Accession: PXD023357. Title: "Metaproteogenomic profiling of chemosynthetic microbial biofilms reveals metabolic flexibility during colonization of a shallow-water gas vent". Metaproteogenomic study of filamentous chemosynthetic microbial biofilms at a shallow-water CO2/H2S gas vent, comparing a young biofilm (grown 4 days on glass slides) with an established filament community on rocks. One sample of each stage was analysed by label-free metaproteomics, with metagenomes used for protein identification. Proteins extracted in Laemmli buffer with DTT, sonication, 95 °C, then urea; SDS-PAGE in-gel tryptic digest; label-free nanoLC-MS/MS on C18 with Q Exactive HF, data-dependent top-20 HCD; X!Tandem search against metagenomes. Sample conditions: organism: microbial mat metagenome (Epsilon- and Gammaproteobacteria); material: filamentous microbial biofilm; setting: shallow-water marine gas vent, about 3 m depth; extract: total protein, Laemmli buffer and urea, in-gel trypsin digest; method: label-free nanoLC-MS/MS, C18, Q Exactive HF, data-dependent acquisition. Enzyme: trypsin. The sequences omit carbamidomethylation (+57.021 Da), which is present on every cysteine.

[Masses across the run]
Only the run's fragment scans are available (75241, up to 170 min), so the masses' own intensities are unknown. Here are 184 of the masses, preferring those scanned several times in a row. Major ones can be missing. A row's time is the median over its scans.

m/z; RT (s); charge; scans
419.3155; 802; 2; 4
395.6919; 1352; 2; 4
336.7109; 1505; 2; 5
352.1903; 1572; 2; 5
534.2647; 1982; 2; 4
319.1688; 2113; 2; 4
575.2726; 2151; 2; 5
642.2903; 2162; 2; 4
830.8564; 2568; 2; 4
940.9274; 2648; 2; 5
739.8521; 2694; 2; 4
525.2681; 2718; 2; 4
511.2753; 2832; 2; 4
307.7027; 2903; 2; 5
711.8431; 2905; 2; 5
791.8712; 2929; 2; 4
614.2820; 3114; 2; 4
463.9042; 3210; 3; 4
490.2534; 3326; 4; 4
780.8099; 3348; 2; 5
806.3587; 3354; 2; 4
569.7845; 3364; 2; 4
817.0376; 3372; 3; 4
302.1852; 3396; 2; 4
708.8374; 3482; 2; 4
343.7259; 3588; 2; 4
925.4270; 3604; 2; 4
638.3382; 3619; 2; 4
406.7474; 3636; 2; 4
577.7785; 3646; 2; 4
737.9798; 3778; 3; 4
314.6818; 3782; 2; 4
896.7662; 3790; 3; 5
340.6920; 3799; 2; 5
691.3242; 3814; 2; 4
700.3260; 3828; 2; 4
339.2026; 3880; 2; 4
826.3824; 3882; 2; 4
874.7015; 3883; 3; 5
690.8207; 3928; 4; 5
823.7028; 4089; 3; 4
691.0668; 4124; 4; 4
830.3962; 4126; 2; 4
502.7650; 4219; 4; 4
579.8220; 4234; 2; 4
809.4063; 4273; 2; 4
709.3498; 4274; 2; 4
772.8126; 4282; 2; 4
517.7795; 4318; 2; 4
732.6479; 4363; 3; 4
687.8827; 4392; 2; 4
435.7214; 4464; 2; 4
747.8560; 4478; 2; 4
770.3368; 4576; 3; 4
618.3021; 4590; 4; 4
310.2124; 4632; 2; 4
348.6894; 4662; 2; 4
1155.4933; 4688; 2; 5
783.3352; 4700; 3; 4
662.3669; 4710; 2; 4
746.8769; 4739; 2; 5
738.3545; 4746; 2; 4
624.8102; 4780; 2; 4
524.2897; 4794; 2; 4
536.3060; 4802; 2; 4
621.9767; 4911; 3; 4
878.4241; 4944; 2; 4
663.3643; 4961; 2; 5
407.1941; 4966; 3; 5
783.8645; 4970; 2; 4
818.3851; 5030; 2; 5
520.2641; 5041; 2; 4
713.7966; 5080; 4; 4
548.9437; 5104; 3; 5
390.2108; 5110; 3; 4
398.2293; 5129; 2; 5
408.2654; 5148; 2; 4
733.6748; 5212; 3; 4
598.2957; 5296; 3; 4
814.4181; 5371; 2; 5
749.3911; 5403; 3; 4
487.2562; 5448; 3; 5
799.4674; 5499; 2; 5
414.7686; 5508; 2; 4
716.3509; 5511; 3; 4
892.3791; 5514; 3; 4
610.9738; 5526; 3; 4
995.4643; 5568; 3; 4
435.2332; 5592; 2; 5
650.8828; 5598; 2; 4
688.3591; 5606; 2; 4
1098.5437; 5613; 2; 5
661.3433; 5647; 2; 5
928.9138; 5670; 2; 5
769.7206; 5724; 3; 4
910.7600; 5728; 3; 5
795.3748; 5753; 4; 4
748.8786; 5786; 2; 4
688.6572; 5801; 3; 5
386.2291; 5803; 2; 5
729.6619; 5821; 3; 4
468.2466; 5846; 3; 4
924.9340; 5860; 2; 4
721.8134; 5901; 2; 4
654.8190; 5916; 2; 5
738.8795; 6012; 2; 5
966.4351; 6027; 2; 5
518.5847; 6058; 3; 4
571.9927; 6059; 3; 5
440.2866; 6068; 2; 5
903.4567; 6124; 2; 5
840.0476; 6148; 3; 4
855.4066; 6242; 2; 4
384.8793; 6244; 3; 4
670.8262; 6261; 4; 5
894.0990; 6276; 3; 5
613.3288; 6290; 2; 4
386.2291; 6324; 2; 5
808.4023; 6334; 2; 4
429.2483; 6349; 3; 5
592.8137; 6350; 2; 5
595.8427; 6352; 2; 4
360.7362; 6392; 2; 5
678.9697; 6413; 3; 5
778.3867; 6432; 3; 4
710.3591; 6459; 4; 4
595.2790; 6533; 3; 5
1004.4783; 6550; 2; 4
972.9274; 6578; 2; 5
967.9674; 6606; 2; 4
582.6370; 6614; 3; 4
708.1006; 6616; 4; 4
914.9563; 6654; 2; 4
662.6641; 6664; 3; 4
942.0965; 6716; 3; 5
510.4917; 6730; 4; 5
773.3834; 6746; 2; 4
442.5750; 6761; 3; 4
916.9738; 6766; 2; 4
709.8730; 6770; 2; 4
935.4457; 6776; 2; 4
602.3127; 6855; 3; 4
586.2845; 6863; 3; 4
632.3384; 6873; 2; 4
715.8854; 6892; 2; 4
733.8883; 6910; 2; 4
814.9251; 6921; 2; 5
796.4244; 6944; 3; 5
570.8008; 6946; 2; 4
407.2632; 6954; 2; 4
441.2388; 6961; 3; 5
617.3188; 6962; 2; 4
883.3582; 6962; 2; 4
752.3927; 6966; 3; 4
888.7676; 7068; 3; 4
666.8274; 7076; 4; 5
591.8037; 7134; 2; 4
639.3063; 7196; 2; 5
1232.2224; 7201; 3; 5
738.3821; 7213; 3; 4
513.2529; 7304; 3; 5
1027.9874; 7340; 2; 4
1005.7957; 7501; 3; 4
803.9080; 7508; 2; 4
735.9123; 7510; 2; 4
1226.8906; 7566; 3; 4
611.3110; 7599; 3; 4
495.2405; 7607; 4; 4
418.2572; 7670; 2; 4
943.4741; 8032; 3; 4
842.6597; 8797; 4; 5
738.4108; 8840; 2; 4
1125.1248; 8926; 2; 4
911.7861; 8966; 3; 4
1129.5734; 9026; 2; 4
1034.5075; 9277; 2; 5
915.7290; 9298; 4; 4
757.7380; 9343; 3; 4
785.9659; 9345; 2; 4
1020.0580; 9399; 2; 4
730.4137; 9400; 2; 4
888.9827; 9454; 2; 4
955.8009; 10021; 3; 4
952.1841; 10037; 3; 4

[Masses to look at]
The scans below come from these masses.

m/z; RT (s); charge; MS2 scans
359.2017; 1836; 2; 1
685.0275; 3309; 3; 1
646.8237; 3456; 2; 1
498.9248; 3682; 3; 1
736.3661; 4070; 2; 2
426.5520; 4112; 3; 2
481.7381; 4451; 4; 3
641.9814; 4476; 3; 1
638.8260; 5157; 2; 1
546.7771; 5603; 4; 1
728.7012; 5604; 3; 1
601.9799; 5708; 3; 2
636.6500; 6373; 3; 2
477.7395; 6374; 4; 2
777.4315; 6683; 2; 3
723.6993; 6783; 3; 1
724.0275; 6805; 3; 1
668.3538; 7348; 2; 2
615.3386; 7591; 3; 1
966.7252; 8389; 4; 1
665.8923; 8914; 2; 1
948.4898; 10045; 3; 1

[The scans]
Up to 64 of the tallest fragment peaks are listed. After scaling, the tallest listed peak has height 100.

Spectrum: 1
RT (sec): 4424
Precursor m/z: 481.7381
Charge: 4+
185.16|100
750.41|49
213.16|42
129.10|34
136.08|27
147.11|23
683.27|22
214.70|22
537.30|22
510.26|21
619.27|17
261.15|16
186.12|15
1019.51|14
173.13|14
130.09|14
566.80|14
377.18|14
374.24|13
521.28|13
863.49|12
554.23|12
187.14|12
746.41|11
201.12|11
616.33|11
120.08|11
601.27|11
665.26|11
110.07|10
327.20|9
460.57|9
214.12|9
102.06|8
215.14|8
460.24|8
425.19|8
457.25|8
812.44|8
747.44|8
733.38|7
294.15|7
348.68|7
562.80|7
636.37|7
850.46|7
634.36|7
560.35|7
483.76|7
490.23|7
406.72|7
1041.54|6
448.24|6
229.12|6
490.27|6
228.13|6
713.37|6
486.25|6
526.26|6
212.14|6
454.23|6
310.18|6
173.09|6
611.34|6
Proposed sequence: KGHYLNVTAGTVEEMM[Oxidation]K
Conf.: 90%
Also possible: KGHYLNVTAGTVEEM[Oxidation]MK (10%)
The doubt is over which residue is modified.
Fragment ions for the first candidate: imm(E) (102.06), imm(H) (110.07), y1-18 (129.10), y1-17 (130.09), imm(Y) (136.08), y1 (147.11), b2 (186.12), y2 (294.15), internal LNV (327.20), b6-17^2 (348.68), b7^2 (406.72), y3 (425.19), b8-18^2 (448.24), b8^2 (457.25), b9-18^2 (483.76), b4 (486.25), y4-64 (490.23), internal YLNV (490.27), b10^2 (521.28), y4 (554.23), b11-18^2 (562.80), y5-64 (619.27), y5-18 (665.26), y5 (683.27), b6 (713.37), b7 (812.44), b10 (1041.54)

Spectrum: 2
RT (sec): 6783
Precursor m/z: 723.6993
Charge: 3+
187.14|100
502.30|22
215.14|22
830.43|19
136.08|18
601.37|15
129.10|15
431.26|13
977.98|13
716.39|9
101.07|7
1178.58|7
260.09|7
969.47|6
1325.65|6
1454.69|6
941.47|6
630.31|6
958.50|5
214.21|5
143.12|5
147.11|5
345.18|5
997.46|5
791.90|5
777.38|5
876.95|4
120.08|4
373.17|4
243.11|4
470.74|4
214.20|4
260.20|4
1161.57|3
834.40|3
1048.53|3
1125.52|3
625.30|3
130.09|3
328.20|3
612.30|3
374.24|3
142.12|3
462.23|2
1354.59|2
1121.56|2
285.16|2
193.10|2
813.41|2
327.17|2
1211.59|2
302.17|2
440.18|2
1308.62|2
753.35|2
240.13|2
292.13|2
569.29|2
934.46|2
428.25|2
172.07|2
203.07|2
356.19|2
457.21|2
Proposed sequence: TLSDGLKEFGYQNDVAGNIK
Conf.: 99%
Fragment ions: imm(Q) (101.07), imm(F) (120.08), y1-18 (129.10), y1-17 (130.09), imm(Y) (136.08), y1 (147.11), internal GN (172.07), a2 (187.14), internal SD (203.07), b2 (215.14), internal QN (243.11), internal SDG (260.09), y2 (260.20), internal GNI (285.16), internal YQ (292.13), b3 (302.17), internal AGNI (356.19), internal LSDG (373.17), y3 (374.24), internal GLKE (428.25), y4 (431.26), internal QNDV (457.21), internal KEFG (462.23), y9-18^2 (470.74), y5 (502.30), b6-18 (569.29), y6 (601.37), y7 (716.39), y14^2 (791.90), y8-17 (813.41), y8 (830.43), b15^2 (834.40), y16^2 (876.95), y17^2 (934.46), y9-17 (941.47), y9 (958.50), y18-17^2 (969.47), y18^2 (977.98), b10 (1048.53), y10 (1121.56), y11 (1178.58), b11 (1211.59), y12-17 (1308.62), y12 (1325.65), y13 (1454.69)

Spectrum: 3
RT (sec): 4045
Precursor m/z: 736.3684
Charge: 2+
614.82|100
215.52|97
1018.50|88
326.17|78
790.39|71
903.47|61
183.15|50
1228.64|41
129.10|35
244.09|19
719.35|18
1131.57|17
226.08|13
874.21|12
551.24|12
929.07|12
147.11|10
Proposed sequence: ENPLDIADAKEEK
Conf.: 99%
Fragment ions: y1-18 (129.10), y1 (147.11), b2-18 (226.08), b2 (244.09), internal PLD (326.17), b5-18 (551.24), y11^2 (614.82), y6 (719.35), y7 (790.39), y8 (903.47), y9 (1018.50), y11 (1228.64)

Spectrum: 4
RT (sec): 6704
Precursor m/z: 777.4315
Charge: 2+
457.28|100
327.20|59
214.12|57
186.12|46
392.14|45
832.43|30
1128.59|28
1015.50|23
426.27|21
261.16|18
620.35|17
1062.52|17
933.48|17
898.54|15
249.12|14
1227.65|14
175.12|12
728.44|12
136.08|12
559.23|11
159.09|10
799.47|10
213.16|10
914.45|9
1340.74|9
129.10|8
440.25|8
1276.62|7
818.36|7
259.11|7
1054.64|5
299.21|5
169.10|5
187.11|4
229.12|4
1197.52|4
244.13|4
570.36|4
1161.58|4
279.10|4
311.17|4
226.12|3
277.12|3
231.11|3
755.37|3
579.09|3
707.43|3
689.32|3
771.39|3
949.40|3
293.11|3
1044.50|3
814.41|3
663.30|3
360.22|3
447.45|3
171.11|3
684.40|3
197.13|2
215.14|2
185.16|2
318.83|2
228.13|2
Proposed sequence: NVLVITDDNIPVNK
Conf.: 99%
Fragment ions: y1-18 (129.10), internal VL-28 (185.16), a2 (186.12), internal PV (197.13), internal VL (213.16), b2 (214.12), internal IT (215.14), internal NI (228.13), y2-17 (244.13), y2 (261.16), a3 (299.21), internal PVN (311.17), b3 (327.20), y3 (360.22), b4 (426.27), y4-17 (440.25), y4 (457.28), y5 (570.36), y6 (684.40), y8 (914.45), y9 (1015.50), y10 (1128.59), y11 (1227.65), y12 (1340.74)

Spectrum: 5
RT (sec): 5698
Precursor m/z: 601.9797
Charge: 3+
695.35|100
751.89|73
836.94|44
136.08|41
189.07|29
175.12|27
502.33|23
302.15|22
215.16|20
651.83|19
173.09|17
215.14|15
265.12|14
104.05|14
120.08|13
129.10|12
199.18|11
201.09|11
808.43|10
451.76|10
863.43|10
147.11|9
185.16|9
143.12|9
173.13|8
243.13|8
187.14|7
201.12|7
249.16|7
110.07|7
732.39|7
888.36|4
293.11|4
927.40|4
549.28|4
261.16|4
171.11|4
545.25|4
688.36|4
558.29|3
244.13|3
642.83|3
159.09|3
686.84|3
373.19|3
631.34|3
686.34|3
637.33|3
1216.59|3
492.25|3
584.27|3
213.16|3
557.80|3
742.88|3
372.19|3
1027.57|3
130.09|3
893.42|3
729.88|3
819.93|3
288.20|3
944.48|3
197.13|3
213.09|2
Proposed sequence: MGIISTSPDREDTIIR
Conf.: 99%
Fragment ions: imm(M) (104.05), internal GI-28 (143.12), internal GI (171.11), internal IS-28 (173.13), y1 (175.12), internal TI-28 (187.14), b2 (189.07), internal TI-18 (197.13), internal IS (201.12), internal PD (213.09), internal TI (215.14), y2 (288.20), b3 (302.15), y7^2 (451.76), y4 (502.33), y9-17^2 (549.28), y9^2 (557.80), y15^3 (558.29), y11-18^2 (642.83), y11^2 (651.83), y12-18^2 (686.34), y12-17^2 (686.84), y12^2 (695.35), y13-18^2 (742.88), y13^2 (751.89), y14^2 (808.43), y15^2 (836.94)

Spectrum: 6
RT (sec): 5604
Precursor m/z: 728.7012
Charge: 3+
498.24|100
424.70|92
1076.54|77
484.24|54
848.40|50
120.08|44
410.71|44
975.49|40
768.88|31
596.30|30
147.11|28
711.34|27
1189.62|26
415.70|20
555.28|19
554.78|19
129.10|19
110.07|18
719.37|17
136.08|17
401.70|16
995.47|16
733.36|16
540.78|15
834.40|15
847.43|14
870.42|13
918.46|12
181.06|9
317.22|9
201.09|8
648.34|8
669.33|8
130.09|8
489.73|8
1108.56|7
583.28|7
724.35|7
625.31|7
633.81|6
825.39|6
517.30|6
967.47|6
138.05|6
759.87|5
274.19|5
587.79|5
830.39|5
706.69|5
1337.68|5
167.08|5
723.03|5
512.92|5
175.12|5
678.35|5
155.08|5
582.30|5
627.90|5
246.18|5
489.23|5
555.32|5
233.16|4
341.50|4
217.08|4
Proposed sequence: EAPREQHFITGAQAMAEAVK
Conf.: 99%
Fragment ions: imm(H) (110.07), imm(F) (120.08), y1-18 (129.10), y1-17 (130.09), y1 (147.11), b2 (201.09), y2 (246.18), y3 (317.22), b7-18^2 (415.70), b7^2 (424.70), b8-18^2 (489.23), b8^2 (498.24), y5 (517.30), b9^2 (554.78), b9^2 iso1 (555.28), b5 (583.28), b10-18^2 (596.30), b11^2 (633.81), y6 (648.34), b12^2 (669.33), b6 (711.34), y7 (719.37), prec-17^3 (723.03), b13-18^2 (724.35), b13^2 (733.36), b14-18^2 (759.87), b14^2 (768.88), b15-18^2 (825.39), b7-18 (830.39), b15^2 (834.40), y8 (847.43), b7 (848.40), y9 (918.46), y10 (975.49), b8 (995.47), y11 (1076.54), b9 (1108.56), y12 (1189.62)

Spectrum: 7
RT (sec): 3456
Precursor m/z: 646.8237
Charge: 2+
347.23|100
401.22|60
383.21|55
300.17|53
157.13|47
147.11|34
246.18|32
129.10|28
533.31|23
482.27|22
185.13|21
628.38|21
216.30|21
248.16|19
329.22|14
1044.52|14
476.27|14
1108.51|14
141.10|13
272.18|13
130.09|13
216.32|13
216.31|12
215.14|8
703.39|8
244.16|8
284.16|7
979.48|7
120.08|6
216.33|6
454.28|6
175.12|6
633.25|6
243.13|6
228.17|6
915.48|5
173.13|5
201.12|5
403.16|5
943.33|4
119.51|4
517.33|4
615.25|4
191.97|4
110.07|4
Proposed sequence: ALEEM[Oxidation]NIEVTK
Conf.: 99%
Fragment ions: y1-18 (129.10), y1-17 (130.09), y1 (147.11), a2 (157.13), b2 (185.13), y2 (248.16), y3-18 (329.22), y3 (347.23), y4 (476.27), y6 (703.39), y8-64 (915.48), y8 (979.48), y9-64 (1044.52), y9 (1108.51)

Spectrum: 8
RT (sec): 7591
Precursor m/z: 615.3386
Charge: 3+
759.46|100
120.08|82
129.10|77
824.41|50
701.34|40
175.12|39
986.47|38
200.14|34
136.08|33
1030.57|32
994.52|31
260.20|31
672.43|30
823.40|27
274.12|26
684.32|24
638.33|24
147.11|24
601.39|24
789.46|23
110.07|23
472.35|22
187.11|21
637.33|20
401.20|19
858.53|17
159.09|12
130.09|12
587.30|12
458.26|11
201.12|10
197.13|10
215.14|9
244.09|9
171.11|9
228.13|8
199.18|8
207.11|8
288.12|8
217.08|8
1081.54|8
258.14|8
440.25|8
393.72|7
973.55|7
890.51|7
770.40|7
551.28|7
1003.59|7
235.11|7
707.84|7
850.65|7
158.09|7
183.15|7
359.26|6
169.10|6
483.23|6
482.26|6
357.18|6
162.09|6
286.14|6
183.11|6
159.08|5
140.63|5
Proposed sequence: TDKLENIGDVSAELVLK
Conf.: 99%
Fragment ions: y1-18 (129.10), y1-17 (130.09), y1 (147.11), b2 (217.08), internal VSA (258.14), y2 (260.20), internal IGD (286.14), internal SAE (288.12), internal LEN (357.18), y3 (359.26), internal SAEL (401.20), b4-18 (440.25), b4 (458.26), y4 (472.35), b5 (587.30), y5 (601.39), y6 (672.43), b6-17 (684.32), b6 (701.34), y7 (759.46), y8 (858.53), y9 (973.55), b9 (986.47), y10 (1030.57)

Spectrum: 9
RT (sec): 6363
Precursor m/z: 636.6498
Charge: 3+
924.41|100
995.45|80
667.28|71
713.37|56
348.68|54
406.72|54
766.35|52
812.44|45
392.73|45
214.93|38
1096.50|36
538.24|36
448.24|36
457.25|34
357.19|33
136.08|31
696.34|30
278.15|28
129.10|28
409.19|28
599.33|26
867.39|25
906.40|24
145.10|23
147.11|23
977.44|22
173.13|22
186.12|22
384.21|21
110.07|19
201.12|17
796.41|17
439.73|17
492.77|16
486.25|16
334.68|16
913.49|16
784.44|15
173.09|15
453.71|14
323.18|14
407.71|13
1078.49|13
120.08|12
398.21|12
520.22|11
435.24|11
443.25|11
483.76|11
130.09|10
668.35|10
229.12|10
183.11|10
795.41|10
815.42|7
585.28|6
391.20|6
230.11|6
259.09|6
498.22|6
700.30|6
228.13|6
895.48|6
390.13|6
Compared with scan 1, the neutral mass is about 16.00 Da lighter. Shared peaks include scan 1's b2, b4, b6, b7, b7^2, b8^2 and y1. Shifted by that mass: scan 1's y2 to 278.15, y3 to 409.19, y4 to 538.24, y5 to 667.28.
Proposed sequence: KGHYLNVTAGTVEEMMK
Conf.: 99%
Fragment ions: imm(H) (110.07), y1-18 (129.10), y1-17 (130.09), imm(Y) (136.08), internal TA-28 (145.10), y1 (147.11), internal TA (173.09), internal VT-28 (173.13), internal VT-18 (183.11), b2 (186.12), internal VT (201.12), internal LN (228.13), internal VE (229.12), internal TAG (230.11), internal EE (259.09), y2 (278.15), b3 (323.18), b6-17^2 (348.68), b6^2 (357.19), internal EEM (390.13), internal YLN (391.20), b7-17^2 (398.21), b7^2 (406.72), y3 (409.19), b8-18^2 (448.24), y8-18^2 (453.71), b8^2 (457.25), b9-18^2 (483.76), b4 (486.25), b9^2 (492.77), y4-18 (520.22), y4 (538.24), b5 (599.33), y5 (667.28), b6-17 (696.34), b6 (713.37), y6 (766.35), a7 (784.44), b7-17 (795.41), b7 (812.44), y7 (867.39), b8-18 (895.48), y8-18 (906.40), b8 (913.49), y8 (924.41), y9-18 (977.44), y9 (995.45), y10-18 (1078.49), y10 (1096.50)

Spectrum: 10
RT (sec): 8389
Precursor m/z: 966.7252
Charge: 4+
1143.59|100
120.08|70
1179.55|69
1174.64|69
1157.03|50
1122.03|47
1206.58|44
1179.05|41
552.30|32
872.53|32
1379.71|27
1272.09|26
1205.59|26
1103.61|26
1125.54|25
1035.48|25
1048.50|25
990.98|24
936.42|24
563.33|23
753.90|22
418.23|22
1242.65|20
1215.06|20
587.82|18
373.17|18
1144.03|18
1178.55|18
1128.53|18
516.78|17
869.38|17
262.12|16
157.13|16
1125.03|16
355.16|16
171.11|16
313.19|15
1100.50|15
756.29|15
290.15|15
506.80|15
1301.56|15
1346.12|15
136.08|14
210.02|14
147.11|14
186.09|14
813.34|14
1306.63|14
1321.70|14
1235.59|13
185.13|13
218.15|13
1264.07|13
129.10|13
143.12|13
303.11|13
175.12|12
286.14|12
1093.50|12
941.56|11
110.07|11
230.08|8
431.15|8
Proposed sequence: AIQLHPLVCAAFNADFDGDQMAVHVPLSDEAIAEAK
Conf.: 99%
Fragment ions: imm(H) (110.07), imm(F) (120.08), y1-18 (129.10), internal AV-28 (143.12), y1 (147.11), a2 (157.13), internal AV (171.11), b2 (185.13), internal NA (186.09), y2 (218.15), internal FN (262.12), internal CAA (303.11), b3 (313.19), y4 (418.23), b9^2 (516.78), b10^2 (552.30), b5 (563.33), b11^2 (587.82), b14^2 (753.90), b8 (872.53), y19^2 (990.98), y20^2 (1048.50), b10 (1103.61), y21^2 (1122.03), y11 (1143.59), b11 (1174.64), y22^2 (1179.55), y23^2 (1215.06), y12 (1242.65), y24^2 (1272.09), b12 (1321.70), y13 (1379.71)

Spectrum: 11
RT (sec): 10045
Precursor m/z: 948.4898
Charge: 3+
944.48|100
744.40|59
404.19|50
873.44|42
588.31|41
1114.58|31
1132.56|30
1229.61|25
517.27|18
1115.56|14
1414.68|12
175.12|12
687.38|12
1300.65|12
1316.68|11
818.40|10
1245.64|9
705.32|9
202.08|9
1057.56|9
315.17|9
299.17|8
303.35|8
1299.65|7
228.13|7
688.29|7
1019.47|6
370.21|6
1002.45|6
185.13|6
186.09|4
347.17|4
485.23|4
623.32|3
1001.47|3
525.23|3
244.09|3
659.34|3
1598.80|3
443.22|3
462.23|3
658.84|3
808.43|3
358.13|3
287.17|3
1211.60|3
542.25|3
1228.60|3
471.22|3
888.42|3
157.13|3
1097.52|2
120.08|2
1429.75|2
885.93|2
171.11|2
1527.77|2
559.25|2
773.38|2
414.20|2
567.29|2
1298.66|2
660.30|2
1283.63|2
Proposed sequence: SGGLFNELSNIIAINADGIAEGVAIGGDR
Conf.: 99%
Fragment ions: imm(F) (120.08), internal IA-28 (157.13), internal GL (171.11), y1 (175.12), internal IA (185.13), internal NA (186.09), b3 (202.08), internal NI (228.13), internal NE (244.09), a4 (287.17), internal AIN (299.17), b4 (315.17), y3 (347.17), internal NADG (358.13), internal AINA (370.21), y4 (404.19), internal INAD (414.20), b5 (462.23), y5 (517.27), b6-17 (559.25), y6 (588.31), y7 (687.38), b7-17 (688.29), b7 (705.32), y8 (744.40), b8 (818.40), y9 (873.44), y10 (944.48), b10-18 (1001.47), b10-17 (1002.45), b10 (1019.47), y11 (1057.56), y12 (1114.58), b11 (1132.56), y13-18 (1211.60), y13 (1229.61), b12 (1245.64), b13-18 (1298.66), b13-17 (1299.65), y14 (1300.65), b13 (1316.68), y15 (1414.68), b14 (1429.75), y16 (1527.77), y17 (1598.80)

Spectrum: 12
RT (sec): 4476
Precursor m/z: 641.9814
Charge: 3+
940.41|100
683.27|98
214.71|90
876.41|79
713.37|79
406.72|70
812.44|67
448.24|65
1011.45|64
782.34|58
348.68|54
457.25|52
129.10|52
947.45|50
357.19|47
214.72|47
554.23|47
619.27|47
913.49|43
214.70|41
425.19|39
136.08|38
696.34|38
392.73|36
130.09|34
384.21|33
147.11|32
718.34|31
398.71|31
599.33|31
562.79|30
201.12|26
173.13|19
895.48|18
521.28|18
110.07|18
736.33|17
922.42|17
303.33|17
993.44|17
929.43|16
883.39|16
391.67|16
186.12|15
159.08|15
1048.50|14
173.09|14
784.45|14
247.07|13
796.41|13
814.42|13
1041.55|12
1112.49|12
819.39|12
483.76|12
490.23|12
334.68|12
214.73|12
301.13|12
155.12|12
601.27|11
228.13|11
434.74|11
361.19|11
The same neutral mass as scan 1, at another charge. Shared peaks include that scan's b7^2, b8^2, b10, b10^2, y1, y3, y4 and y5.
Proposed sequence: KGHYLNVTAGTVEEMM[Oxidation]K
Conf.: 60%
Also possible: KGHYLNVTAGTVEEM[Oxidation]MK (40%)
The doubt is over which residue is modified.
Fragment ions for the first candidate: imm(H) (110.07), y1-18 (129.10), y1-17 (130.09), imm(Y) (136.08), y1 (147.11), internal GT (159.08), internal TA (173.09), internal VT-28 (173.13), b2 (186.12), internal VT (201.12), internal LN (228.13), internal HY (301.13), b6-17^2 (348.68), b6^2 (357.19), y3-64 (361.19), y6^2 (391.67), b7^2 (406.72), y3 (425.19), b8-18^2 (448.24), b8^2 (457.25), b9-18^2 (483.76), y4-64 (490.23), b10^2 (521.28), y4 (554.23), b11-18^2 (562.79), b5 (599.33), y5-64 (619.27), y5 (683.27), b6-17 (696.34), b6 (713.37), y6-64 (718.34), y6 (782.34), a7 (784.45), b7 (812.44), y7-64 (819.39), y8-64 (876.41), y7 (883.39), b8-18 (895.48), b8 (913.49), y8 (940.41), y9-64 (947.45), y9-18 (993.44), y9 (1011.45), b10 (1041.55), y10-64 (1048.50), y10 (1112.49)

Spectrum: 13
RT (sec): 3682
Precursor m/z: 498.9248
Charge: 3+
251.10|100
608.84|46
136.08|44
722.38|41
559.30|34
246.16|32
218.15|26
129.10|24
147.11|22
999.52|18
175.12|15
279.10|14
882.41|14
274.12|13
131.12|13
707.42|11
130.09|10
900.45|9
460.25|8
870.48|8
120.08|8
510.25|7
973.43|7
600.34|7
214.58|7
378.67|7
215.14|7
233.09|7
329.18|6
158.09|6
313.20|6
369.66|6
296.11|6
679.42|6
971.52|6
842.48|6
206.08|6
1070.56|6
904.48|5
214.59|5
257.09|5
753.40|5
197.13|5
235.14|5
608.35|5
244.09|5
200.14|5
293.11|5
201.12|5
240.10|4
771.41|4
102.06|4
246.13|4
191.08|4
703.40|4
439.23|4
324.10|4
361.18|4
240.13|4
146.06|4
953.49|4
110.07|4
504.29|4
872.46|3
Proposed sequence: DYVGRPSPIYEAK
Conf.: 99%
Fragment ions: imm(E) (102.06), y1-18 (129.10), y1-17 (130.09), imm(Y) (136.08), y1 (147.11), y2-18 (200.14), y2-17 (201.12), y2 (218.15), a2 (251.10), b2 (279.10), internal YE (293.11), internal VGR (313.20), y3-18 (329.18), y4 (510.25), y10^2 (559.30), y11^2 (608.84), y8 (904.48)

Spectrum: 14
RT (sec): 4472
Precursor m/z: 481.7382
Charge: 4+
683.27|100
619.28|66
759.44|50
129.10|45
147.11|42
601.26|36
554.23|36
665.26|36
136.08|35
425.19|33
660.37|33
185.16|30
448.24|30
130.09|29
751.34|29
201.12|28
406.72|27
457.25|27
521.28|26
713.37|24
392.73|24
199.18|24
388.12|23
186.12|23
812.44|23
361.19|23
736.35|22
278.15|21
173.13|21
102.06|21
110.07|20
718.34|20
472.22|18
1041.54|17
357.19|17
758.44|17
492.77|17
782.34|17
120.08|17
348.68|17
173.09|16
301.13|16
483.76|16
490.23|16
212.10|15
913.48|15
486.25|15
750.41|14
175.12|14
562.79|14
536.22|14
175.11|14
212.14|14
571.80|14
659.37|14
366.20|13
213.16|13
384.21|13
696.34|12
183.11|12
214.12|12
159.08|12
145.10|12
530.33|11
Same precursor as scan 1. A modification may sit on another residue here, which would move the fragments between the two sites. Recurring here: scan 1's b7^2, b8^2, b10, b10^2, y1, y3, y4 and y5.
Proposed sequence: KGHYLNVTAGTVEEM[Oxidation]MK
Conf.: 85%
Also possible: KGHYLNVTAGTVEEMM[Oxidation]K (15%)
The doubt is over which residue is modified.
Fragment ions for the first candidate: imm(E) (102.06), imm(H) (110.07), y1-18 (129.10), y1-17 (130.09), imm(Y) (136.08), internal TA-28 (145.10), y1 (147.11), internal GT (159.08), internal TA (173.09), internal VT-28 (173.13), internal VT-18 (183.11), b2 (186.12), internal VT (201.12), internal NV (214.12), y2 (278.15), b6-17^2 (348.68), b6^2 (357.19), y3-64 (361.19), b7^2 (406.72), y3 (425.19), b8-18^2 (448.24), b8^2 (457.25), b9-18^2 (483.76), b4 (486.25), y4-64 (490.23), b9^2 (492.77), b10^2 (521.28), y4-18 (536.22), y4 (554.23), b11-18^2 (562.79), b11^2 (571.80), y5-64 (619.28), y5-18 (665.26), y5 (683.27), b6-17 (696.34), b6 (713.37), y6-64 (718.34), y6 (782.34), b7 (812.44), b8 (913.48), b10 (1041.54)

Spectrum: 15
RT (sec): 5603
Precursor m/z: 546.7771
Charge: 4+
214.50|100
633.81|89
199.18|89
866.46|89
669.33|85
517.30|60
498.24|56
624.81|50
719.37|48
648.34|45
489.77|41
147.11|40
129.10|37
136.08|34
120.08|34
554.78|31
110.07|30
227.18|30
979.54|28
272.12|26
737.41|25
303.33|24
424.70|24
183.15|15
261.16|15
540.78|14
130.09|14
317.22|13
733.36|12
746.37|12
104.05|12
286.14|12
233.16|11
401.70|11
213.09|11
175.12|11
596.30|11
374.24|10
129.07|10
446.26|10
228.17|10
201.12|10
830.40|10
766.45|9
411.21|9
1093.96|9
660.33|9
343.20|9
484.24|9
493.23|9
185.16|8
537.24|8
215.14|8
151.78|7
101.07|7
The same neutral mass as scan 6, in a different charge state and at about the same time. Recurring here: scan 6's b11^2, b12^2, b13^2, y1, y3, y5, y6 and y7.
Proposed sequence: EAPREQHFITGAQAMAEAVK
Conf.: 99%
Fragment ions: imm(Q) (101.07), imm(M) (104.05), imm(H) (110.07), imm(F) (120.08), internal GA (129.07), y1-18 (129.10), y1-17 (130.09), y1 (147.11), internal IT (215.14), y2-18 (228.17), internal FI-28 (233.16), internal FI (261.16), internal AEA (272.12), y3 (317.22), internal ITGA (343.20), b7^2 (424.70), y4 (446.26), b8^2 (498.24), y5 (517.30), b9^2 (554.78), b10-18^2 (596.30), b11-18^2 (624.81), b11^2 (633.81), y6 (648.34), b12-18^2 (660.33), b12^2 (669.33), y7 (719.37), b13^2 (733.36), b7-18 (830.40)

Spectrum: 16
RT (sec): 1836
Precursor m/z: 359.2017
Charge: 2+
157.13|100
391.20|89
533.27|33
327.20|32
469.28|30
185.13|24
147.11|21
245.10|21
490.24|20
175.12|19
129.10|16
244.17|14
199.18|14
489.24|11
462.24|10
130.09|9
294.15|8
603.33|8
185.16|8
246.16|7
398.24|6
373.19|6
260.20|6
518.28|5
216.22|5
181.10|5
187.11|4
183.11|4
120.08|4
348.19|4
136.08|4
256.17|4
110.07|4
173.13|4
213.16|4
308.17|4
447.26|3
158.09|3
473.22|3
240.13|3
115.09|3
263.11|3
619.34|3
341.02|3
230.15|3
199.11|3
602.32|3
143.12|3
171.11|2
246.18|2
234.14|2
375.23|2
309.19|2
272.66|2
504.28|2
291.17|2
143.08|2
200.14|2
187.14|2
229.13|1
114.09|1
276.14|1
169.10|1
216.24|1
Proposed sequence: AIAAPM[Oxidation]K
Conf.: 95%
Fragment ions: internal AA-28 (115.09), y1-18 (129.10), y1-17 (130.09), internal AA (143.08), y1 (147.11), a2 (157.13), internal AP (169.10), b2 (185.13), y2-64 (230.15), internal AAP (240.13), internal PM[Oxidation] (245.10), b3 (256.17), y2-18 (276.14), y2 (294.15), b4-18 (309.19), b4 (327.20), y3-18 (373.19), y3 (391.20), y4-64 (398.24), y4 (462.24), y5-64 (469.28), y5 (533.27)

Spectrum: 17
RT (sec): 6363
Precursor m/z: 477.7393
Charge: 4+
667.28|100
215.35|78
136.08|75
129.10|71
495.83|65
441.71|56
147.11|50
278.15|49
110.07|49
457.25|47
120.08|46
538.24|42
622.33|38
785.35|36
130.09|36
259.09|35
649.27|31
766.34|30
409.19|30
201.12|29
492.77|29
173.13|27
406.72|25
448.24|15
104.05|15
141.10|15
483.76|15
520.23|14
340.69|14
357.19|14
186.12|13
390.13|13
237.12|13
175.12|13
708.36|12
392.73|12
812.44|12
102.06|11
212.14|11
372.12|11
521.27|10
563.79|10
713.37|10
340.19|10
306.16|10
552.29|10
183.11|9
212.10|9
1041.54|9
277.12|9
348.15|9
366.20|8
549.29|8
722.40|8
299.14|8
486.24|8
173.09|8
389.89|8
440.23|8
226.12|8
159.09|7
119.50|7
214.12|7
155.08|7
Same neutral mass as scan 9, in a different charge state and at about the same time. The peaks in common include scan 9's b8^2, b9^2, y1, y2, y3, y4, y5 and y6.
Proposed sequence: KGHYLNVTAGTVEEMMK
Conf.: 99%
Fragment ions: imm(E) (102.06), imm(M) (104.05), imm(H) (110.07), y1-18 (129.10), y1-17 (130.09), imm(Y) (136.08), y1 (147.11), internal TA-18 (155.08), internal TA (173.09), internal VT-28 (173.13), internal VT-18 (183.11), b2 (186.12), internal VT (201.12), internal NV (214.12), internal EE (259.09), y2 (278.15), b3-17 (306.16), b6^2 (357.19), internal EEM-18 (372.12), internal EEM (390.13), b7^2 (406.72), y3 (409.19), b8-18^2 (448.24), b8^2 (457.25), b9-18^2 (483.76), b4 (486.24), b9^2 (492.77), y4-18 (520.23), b10^2 (521.27), y4 (538.24), y5-18 (649.27), y5 (667.28), b6 (713.37), y6 (766.34), b7 (812.44), b10 (1041.54)

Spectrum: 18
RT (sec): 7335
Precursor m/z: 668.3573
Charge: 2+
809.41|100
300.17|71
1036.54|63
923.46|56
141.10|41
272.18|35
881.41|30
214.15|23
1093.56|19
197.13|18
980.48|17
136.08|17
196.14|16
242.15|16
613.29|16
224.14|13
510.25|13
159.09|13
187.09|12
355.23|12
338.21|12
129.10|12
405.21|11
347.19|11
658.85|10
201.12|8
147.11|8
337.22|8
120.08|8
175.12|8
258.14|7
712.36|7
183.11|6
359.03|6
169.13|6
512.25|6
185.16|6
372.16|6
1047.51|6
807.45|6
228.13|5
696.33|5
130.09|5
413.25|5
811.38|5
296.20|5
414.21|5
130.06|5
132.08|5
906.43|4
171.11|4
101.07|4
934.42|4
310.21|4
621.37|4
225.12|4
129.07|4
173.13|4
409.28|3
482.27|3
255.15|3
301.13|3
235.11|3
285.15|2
Proposed sequence: LWLNPVTSYSR
Conf.: 99%
Fragment ions: imm(Y) (136.08), imm(W) (159.09), internal PV-28 (169.13), internal VT-28 (173.13), y1 (175.12), internal VT-18 (183.11), internal PV (197.13), internal VT (201.12), internal LN (228.13), a2 (272.18), b2 (300.17), y7^2 (405.21), b3 (413.25), internal WLN (414.21), y4 (512.25), y5 (613.29), y6 (712.36), y7 (809.41), y8-17 (906.43), y8 (923.46), y9 (1036.54)

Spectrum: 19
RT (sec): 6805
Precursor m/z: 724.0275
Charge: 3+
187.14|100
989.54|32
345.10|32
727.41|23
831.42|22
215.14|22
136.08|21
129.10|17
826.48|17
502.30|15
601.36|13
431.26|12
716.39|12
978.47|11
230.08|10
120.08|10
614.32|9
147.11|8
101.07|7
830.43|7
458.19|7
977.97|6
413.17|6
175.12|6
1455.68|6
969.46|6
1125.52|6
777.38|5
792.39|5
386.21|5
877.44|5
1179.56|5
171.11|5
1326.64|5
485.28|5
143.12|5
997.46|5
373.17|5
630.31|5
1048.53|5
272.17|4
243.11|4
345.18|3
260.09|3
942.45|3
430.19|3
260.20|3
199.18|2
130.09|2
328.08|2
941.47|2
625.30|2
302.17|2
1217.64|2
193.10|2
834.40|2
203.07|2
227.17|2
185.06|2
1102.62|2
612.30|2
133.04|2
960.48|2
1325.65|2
Relative to scan 2, this peptide measures about 0.98 Da heavier. The peaks in common include that scan's b3, b10, y1, y2, y4, y5, y6 and y7. Moved by the same mass, divided by the ion's charge: scan 2's y8 to 831.42, y11 to 1179.56, y12 to 1326.64, y13 to 1455.68, y14^2 to 792.39.
Proposed sequence: TLSDGLKEFGYQN[Deamidated]DVAGNIK
Conf.: 90%
Also possible: TLSDGLKEFGYQ[Deamidated]NDVAGNIK (5%)
The doubt is over which residue is modified.
Fragment ions for the first candidate: imm(Q) (101.07), imm(F) (120.08), y1-18 (129.10), y1-17 (130.09), imm(Y) (136.08), internal GL-28 (143.12), y1 (147.11), internal GL (171.11), internal SD-18 (185.06), a2 (187.14), internal SD (203.07), b2 (215.14), internal AGN (243.11), internal SDG (260.09), y2 (260.20), b3 (302.17), internal LSDG (373.17), y4 (431.26), internal QN[Deamidated]DV (458.19), y5 (502.30), y6 (601.36), y7 (716.39), y14^2 (792.39), y8 (831.42), y16^2 (877.44), y9-18 (941.47), y9-17 (942.45), y18-18^2 (969.46), y18^2 (978.47), b10 (1048.53), y11 (1179.56), y12 (1326.64), y13 (1455.68)

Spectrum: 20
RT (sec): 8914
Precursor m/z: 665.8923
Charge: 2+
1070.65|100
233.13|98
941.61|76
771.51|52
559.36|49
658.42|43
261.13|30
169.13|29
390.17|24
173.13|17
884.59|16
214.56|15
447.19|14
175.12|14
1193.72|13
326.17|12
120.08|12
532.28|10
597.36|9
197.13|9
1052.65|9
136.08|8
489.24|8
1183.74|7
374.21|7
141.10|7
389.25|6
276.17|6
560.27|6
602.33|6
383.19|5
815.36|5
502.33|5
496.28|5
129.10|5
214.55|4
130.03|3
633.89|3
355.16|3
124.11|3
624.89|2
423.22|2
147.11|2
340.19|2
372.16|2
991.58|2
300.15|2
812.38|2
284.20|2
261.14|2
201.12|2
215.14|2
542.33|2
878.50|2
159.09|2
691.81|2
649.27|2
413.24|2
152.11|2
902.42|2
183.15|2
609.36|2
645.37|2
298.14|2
Proposed sequence: M[Oxidation]IEGLLVGLLTR
Conf.: 99%
Fragment ions: y1 (175.12), b2-64 (197.13), internal LT (215.14), a2 (233.13), b2 (261.13), y2 (276.17), internal GLL (284.20), internal IEG (300.15), b3-64 (326.17), b3-18 (372.16), b4-64 (383.19), y3 (389.25), b3 (390.17), internal IEGL (413.24), b4 (447.19), b5-64 (496.28), y4 (502.33), a5 (532.28), y5-17 (542.33), y5 (559.36), b5 (560.27), b6-64 (609.36), prec-64^2 (633.89), y6 (658.42), y7 (771.51), y8 (884.59), y9 (941.61), y10-18 (1052.65), y10 (1070.65), y11 (1183.74)

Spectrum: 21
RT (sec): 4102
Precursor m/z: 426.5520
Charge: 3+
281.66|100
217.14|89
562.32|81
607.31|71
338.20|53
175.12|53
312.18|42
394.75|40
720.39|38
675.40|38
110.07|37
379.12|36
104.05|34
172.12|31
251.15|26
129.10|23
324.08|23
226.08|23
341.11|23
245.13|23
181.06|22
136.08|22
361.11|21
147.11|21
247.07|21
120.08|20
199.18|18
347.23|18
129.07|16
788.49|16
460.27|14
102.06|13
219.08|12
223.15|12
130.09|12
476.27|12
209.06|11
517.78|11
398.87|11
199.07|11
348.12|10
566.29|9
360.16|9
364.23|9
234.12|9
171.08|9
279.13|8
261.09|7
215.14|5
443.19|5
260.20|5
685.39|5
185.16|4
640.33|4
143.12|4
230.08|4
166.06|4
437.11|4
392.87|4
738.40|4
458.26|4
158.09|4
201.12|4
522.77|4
Proposed sequence: ENDMLLHLHR
Conf.: 99%
Fragment ions: a1 (102.06), imm(M) (104.05), imm(H) (110.07), y1-17 (158.09), y1 (175.12), internal ML-28 (217.14), internal DM-28 (219.08), internal LH-28 (223.15), b2-18 (226.08), internal ND (230.08), internal ML (245.13), internal DM (247.07), internal LH (251.15), y4^2 (281.66), y2 (312.18), y5^2 (338.20), b3-18 (341.11), internal DML (360.16), internal NDM (361.11), internal LLH (364.23), y6^2 (394.75), y7^2 (460.27), y8^2 (517.78), y4 (562.32), y9-17^2 (566.29), y5 (675.40), y6 (788.49)

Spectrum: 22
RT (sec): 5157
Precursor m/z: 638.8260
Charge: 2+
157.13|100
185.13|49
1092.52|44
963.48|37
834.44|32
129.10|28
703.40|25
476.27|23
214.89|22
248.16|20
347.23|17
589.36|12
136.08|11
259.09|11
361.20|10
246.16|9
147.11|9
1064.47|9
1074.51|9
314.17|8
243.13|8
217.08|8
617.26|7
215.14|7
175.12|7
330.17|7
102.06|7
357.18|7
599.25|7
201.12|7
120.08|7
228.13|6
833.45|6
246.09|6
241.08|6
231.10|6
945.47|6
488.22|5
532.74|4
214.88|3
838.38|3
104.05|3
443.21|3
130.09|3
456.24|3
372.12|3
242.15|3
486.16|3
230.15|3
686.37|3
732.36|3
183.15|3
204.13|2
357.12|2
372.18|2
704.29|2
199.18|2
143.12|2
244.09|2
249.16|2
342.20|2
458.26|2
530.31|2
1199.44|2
Compared with scan 7, this peptide measures about 16.00 Da lighter. Recurring here: scan 7's b2, y1, y2, y3, y4 and y6. Shifted by that mass: scan 7's y8 to 963.48, y9 to 1092.52.
Proposed sequence: ALEEMNIEVTK
Conf.: 99%
Fragment ions: imm(E) (102.06), imm(M) (104.05), y1-18 (129.10), y1-17 (130.09), y1 (147.11), a2 (157.13), b2 (185.13), internal VT (201.12), internal LE-28 (215.14), internal NI (228.13), y2-18 (230.15), internal EE-28 (231.10), internal EE-18 (241.08), internal LE (243.13), internal MN (246.09), y2 (248.16), internal EE (259.09), b3 (314.17), internal EVT (330.17), internal IEV (342.20), y3 (347.23), internal NIE (357.18), internal LEE (372.18), b4 (443.21), internal NIEV (456.24), y4-18 (458.26), y4 (476.27), internal EMNI (488.22), y5 (589.36), y6-17 (686.37), y6 (703.40), y7 (834.44), y8-18 (945.47), y8 (963.48), y9-18 (1074.51), y9 (1092.52)

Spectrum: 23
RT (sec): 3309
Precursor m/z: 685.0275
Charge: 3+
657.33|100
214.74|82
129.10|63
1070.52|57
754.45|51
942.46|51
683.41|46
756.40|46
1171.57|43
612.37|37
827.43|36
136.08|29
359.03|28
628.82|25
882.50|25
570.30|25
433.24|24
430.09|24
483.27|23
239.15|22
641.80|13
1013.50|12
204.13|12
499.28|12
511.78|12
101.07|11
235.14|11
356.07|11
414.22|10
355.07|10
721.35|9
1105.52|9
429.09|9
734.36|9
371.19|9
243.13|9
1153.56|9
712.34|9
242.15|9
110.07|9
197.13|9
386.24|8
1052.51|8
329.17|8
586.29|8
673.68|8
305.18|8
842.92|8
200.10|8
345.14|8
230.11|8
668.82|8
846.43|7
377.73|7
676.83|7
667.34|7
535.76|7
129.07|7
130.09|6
Proposed sequence: KQIEIAAQTGADAVSHGATGK
Conf.: 99%
Fragment ions: imm(Q) (101.07), imm(H) (110.07), internal GA (129.07), y1-18 (129.10), y1-17 (130.09), internal AQ (200.10), y2 (204.13), internal QT (230.11), b2-18 (239.15), internal QI (242.15), internal IE (243.13), y3 (305.18), y7^2 (329.17), internal TGAD (345.14), internal QIE (371.19), b7^2 (377.73), y9^2 (414.22), y5 (433.24), b9-18^2 (483.27), b4 (499.28), b10-18^2 (511.78), y12^2 (535.76), y6 (570.30), y13^2 (586.29), b5 (612.37), y14-17^2 (641.80), y7 (657.33), y15-18^2 (676.83), b6 (683.41), y16-18^2 (712.34), y16^2 (721.35), b7 (754.45), y8 (756.40), y9 (827.43), b8 (882.50), y10 (942.46), y11 (1013.50), y12-18 (1052.51), y12 (1070.52), y13-18 (1153.56), y13 (1171.57)

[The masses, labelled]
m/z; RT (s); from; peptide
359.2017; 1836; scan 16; AIAAPM[Oxidation]K
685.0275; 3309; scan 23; KQIEIAAQTGADAVSHGATGK
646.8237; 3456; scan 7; ALEEM[Oxidation]NIEVTK
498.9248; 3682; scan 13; DYVGRPSPIYEAK
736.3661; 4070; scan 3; ENPLDIADAKEEK
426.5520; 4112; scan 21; ENDMLLHLHR
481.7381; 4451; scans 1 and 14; KGHYLNVTAGTVEEMM[Oxidation]K (site uncertain)
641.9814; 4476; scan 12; KGHYLNVTAGTVEEMM[Oxidation]K (site uncertain)
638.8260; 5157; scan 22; ALEEMNIEVTK
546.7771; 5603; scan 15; EAPREQHFITGAQAMAEAVK
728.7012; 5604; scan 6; EAPREQHFITGAQAMAEAVK
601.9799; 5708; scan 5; MGIISTSPDREDTIIR
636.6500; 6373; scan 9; KGHYLNVTAGTVEEMMK
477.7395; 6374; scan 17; KGHYLNVTAGTVEEMMK
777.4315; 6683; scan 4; NVLVITDDNIPVNK
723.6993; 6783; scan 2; TLSDGLKEFGYQNDVAGNIK
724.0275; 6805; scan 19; TLSDGLKEFGYQN[Deamidated]DVAGNIK (site uncertain)
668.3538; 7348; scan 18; LWLNPVTSYSR
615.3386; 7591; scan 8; TDKLENIGDVSAELVLK
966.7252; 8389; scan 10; AIQLHPLVCAAFNADFDGDQMAVHVPLSDEAIAEAK
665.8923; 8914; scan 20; M[Oxidation]IEGLLVGLLTR
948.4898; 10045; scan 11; SGGLFNELSNIIAINADGIAEGVAIGGDR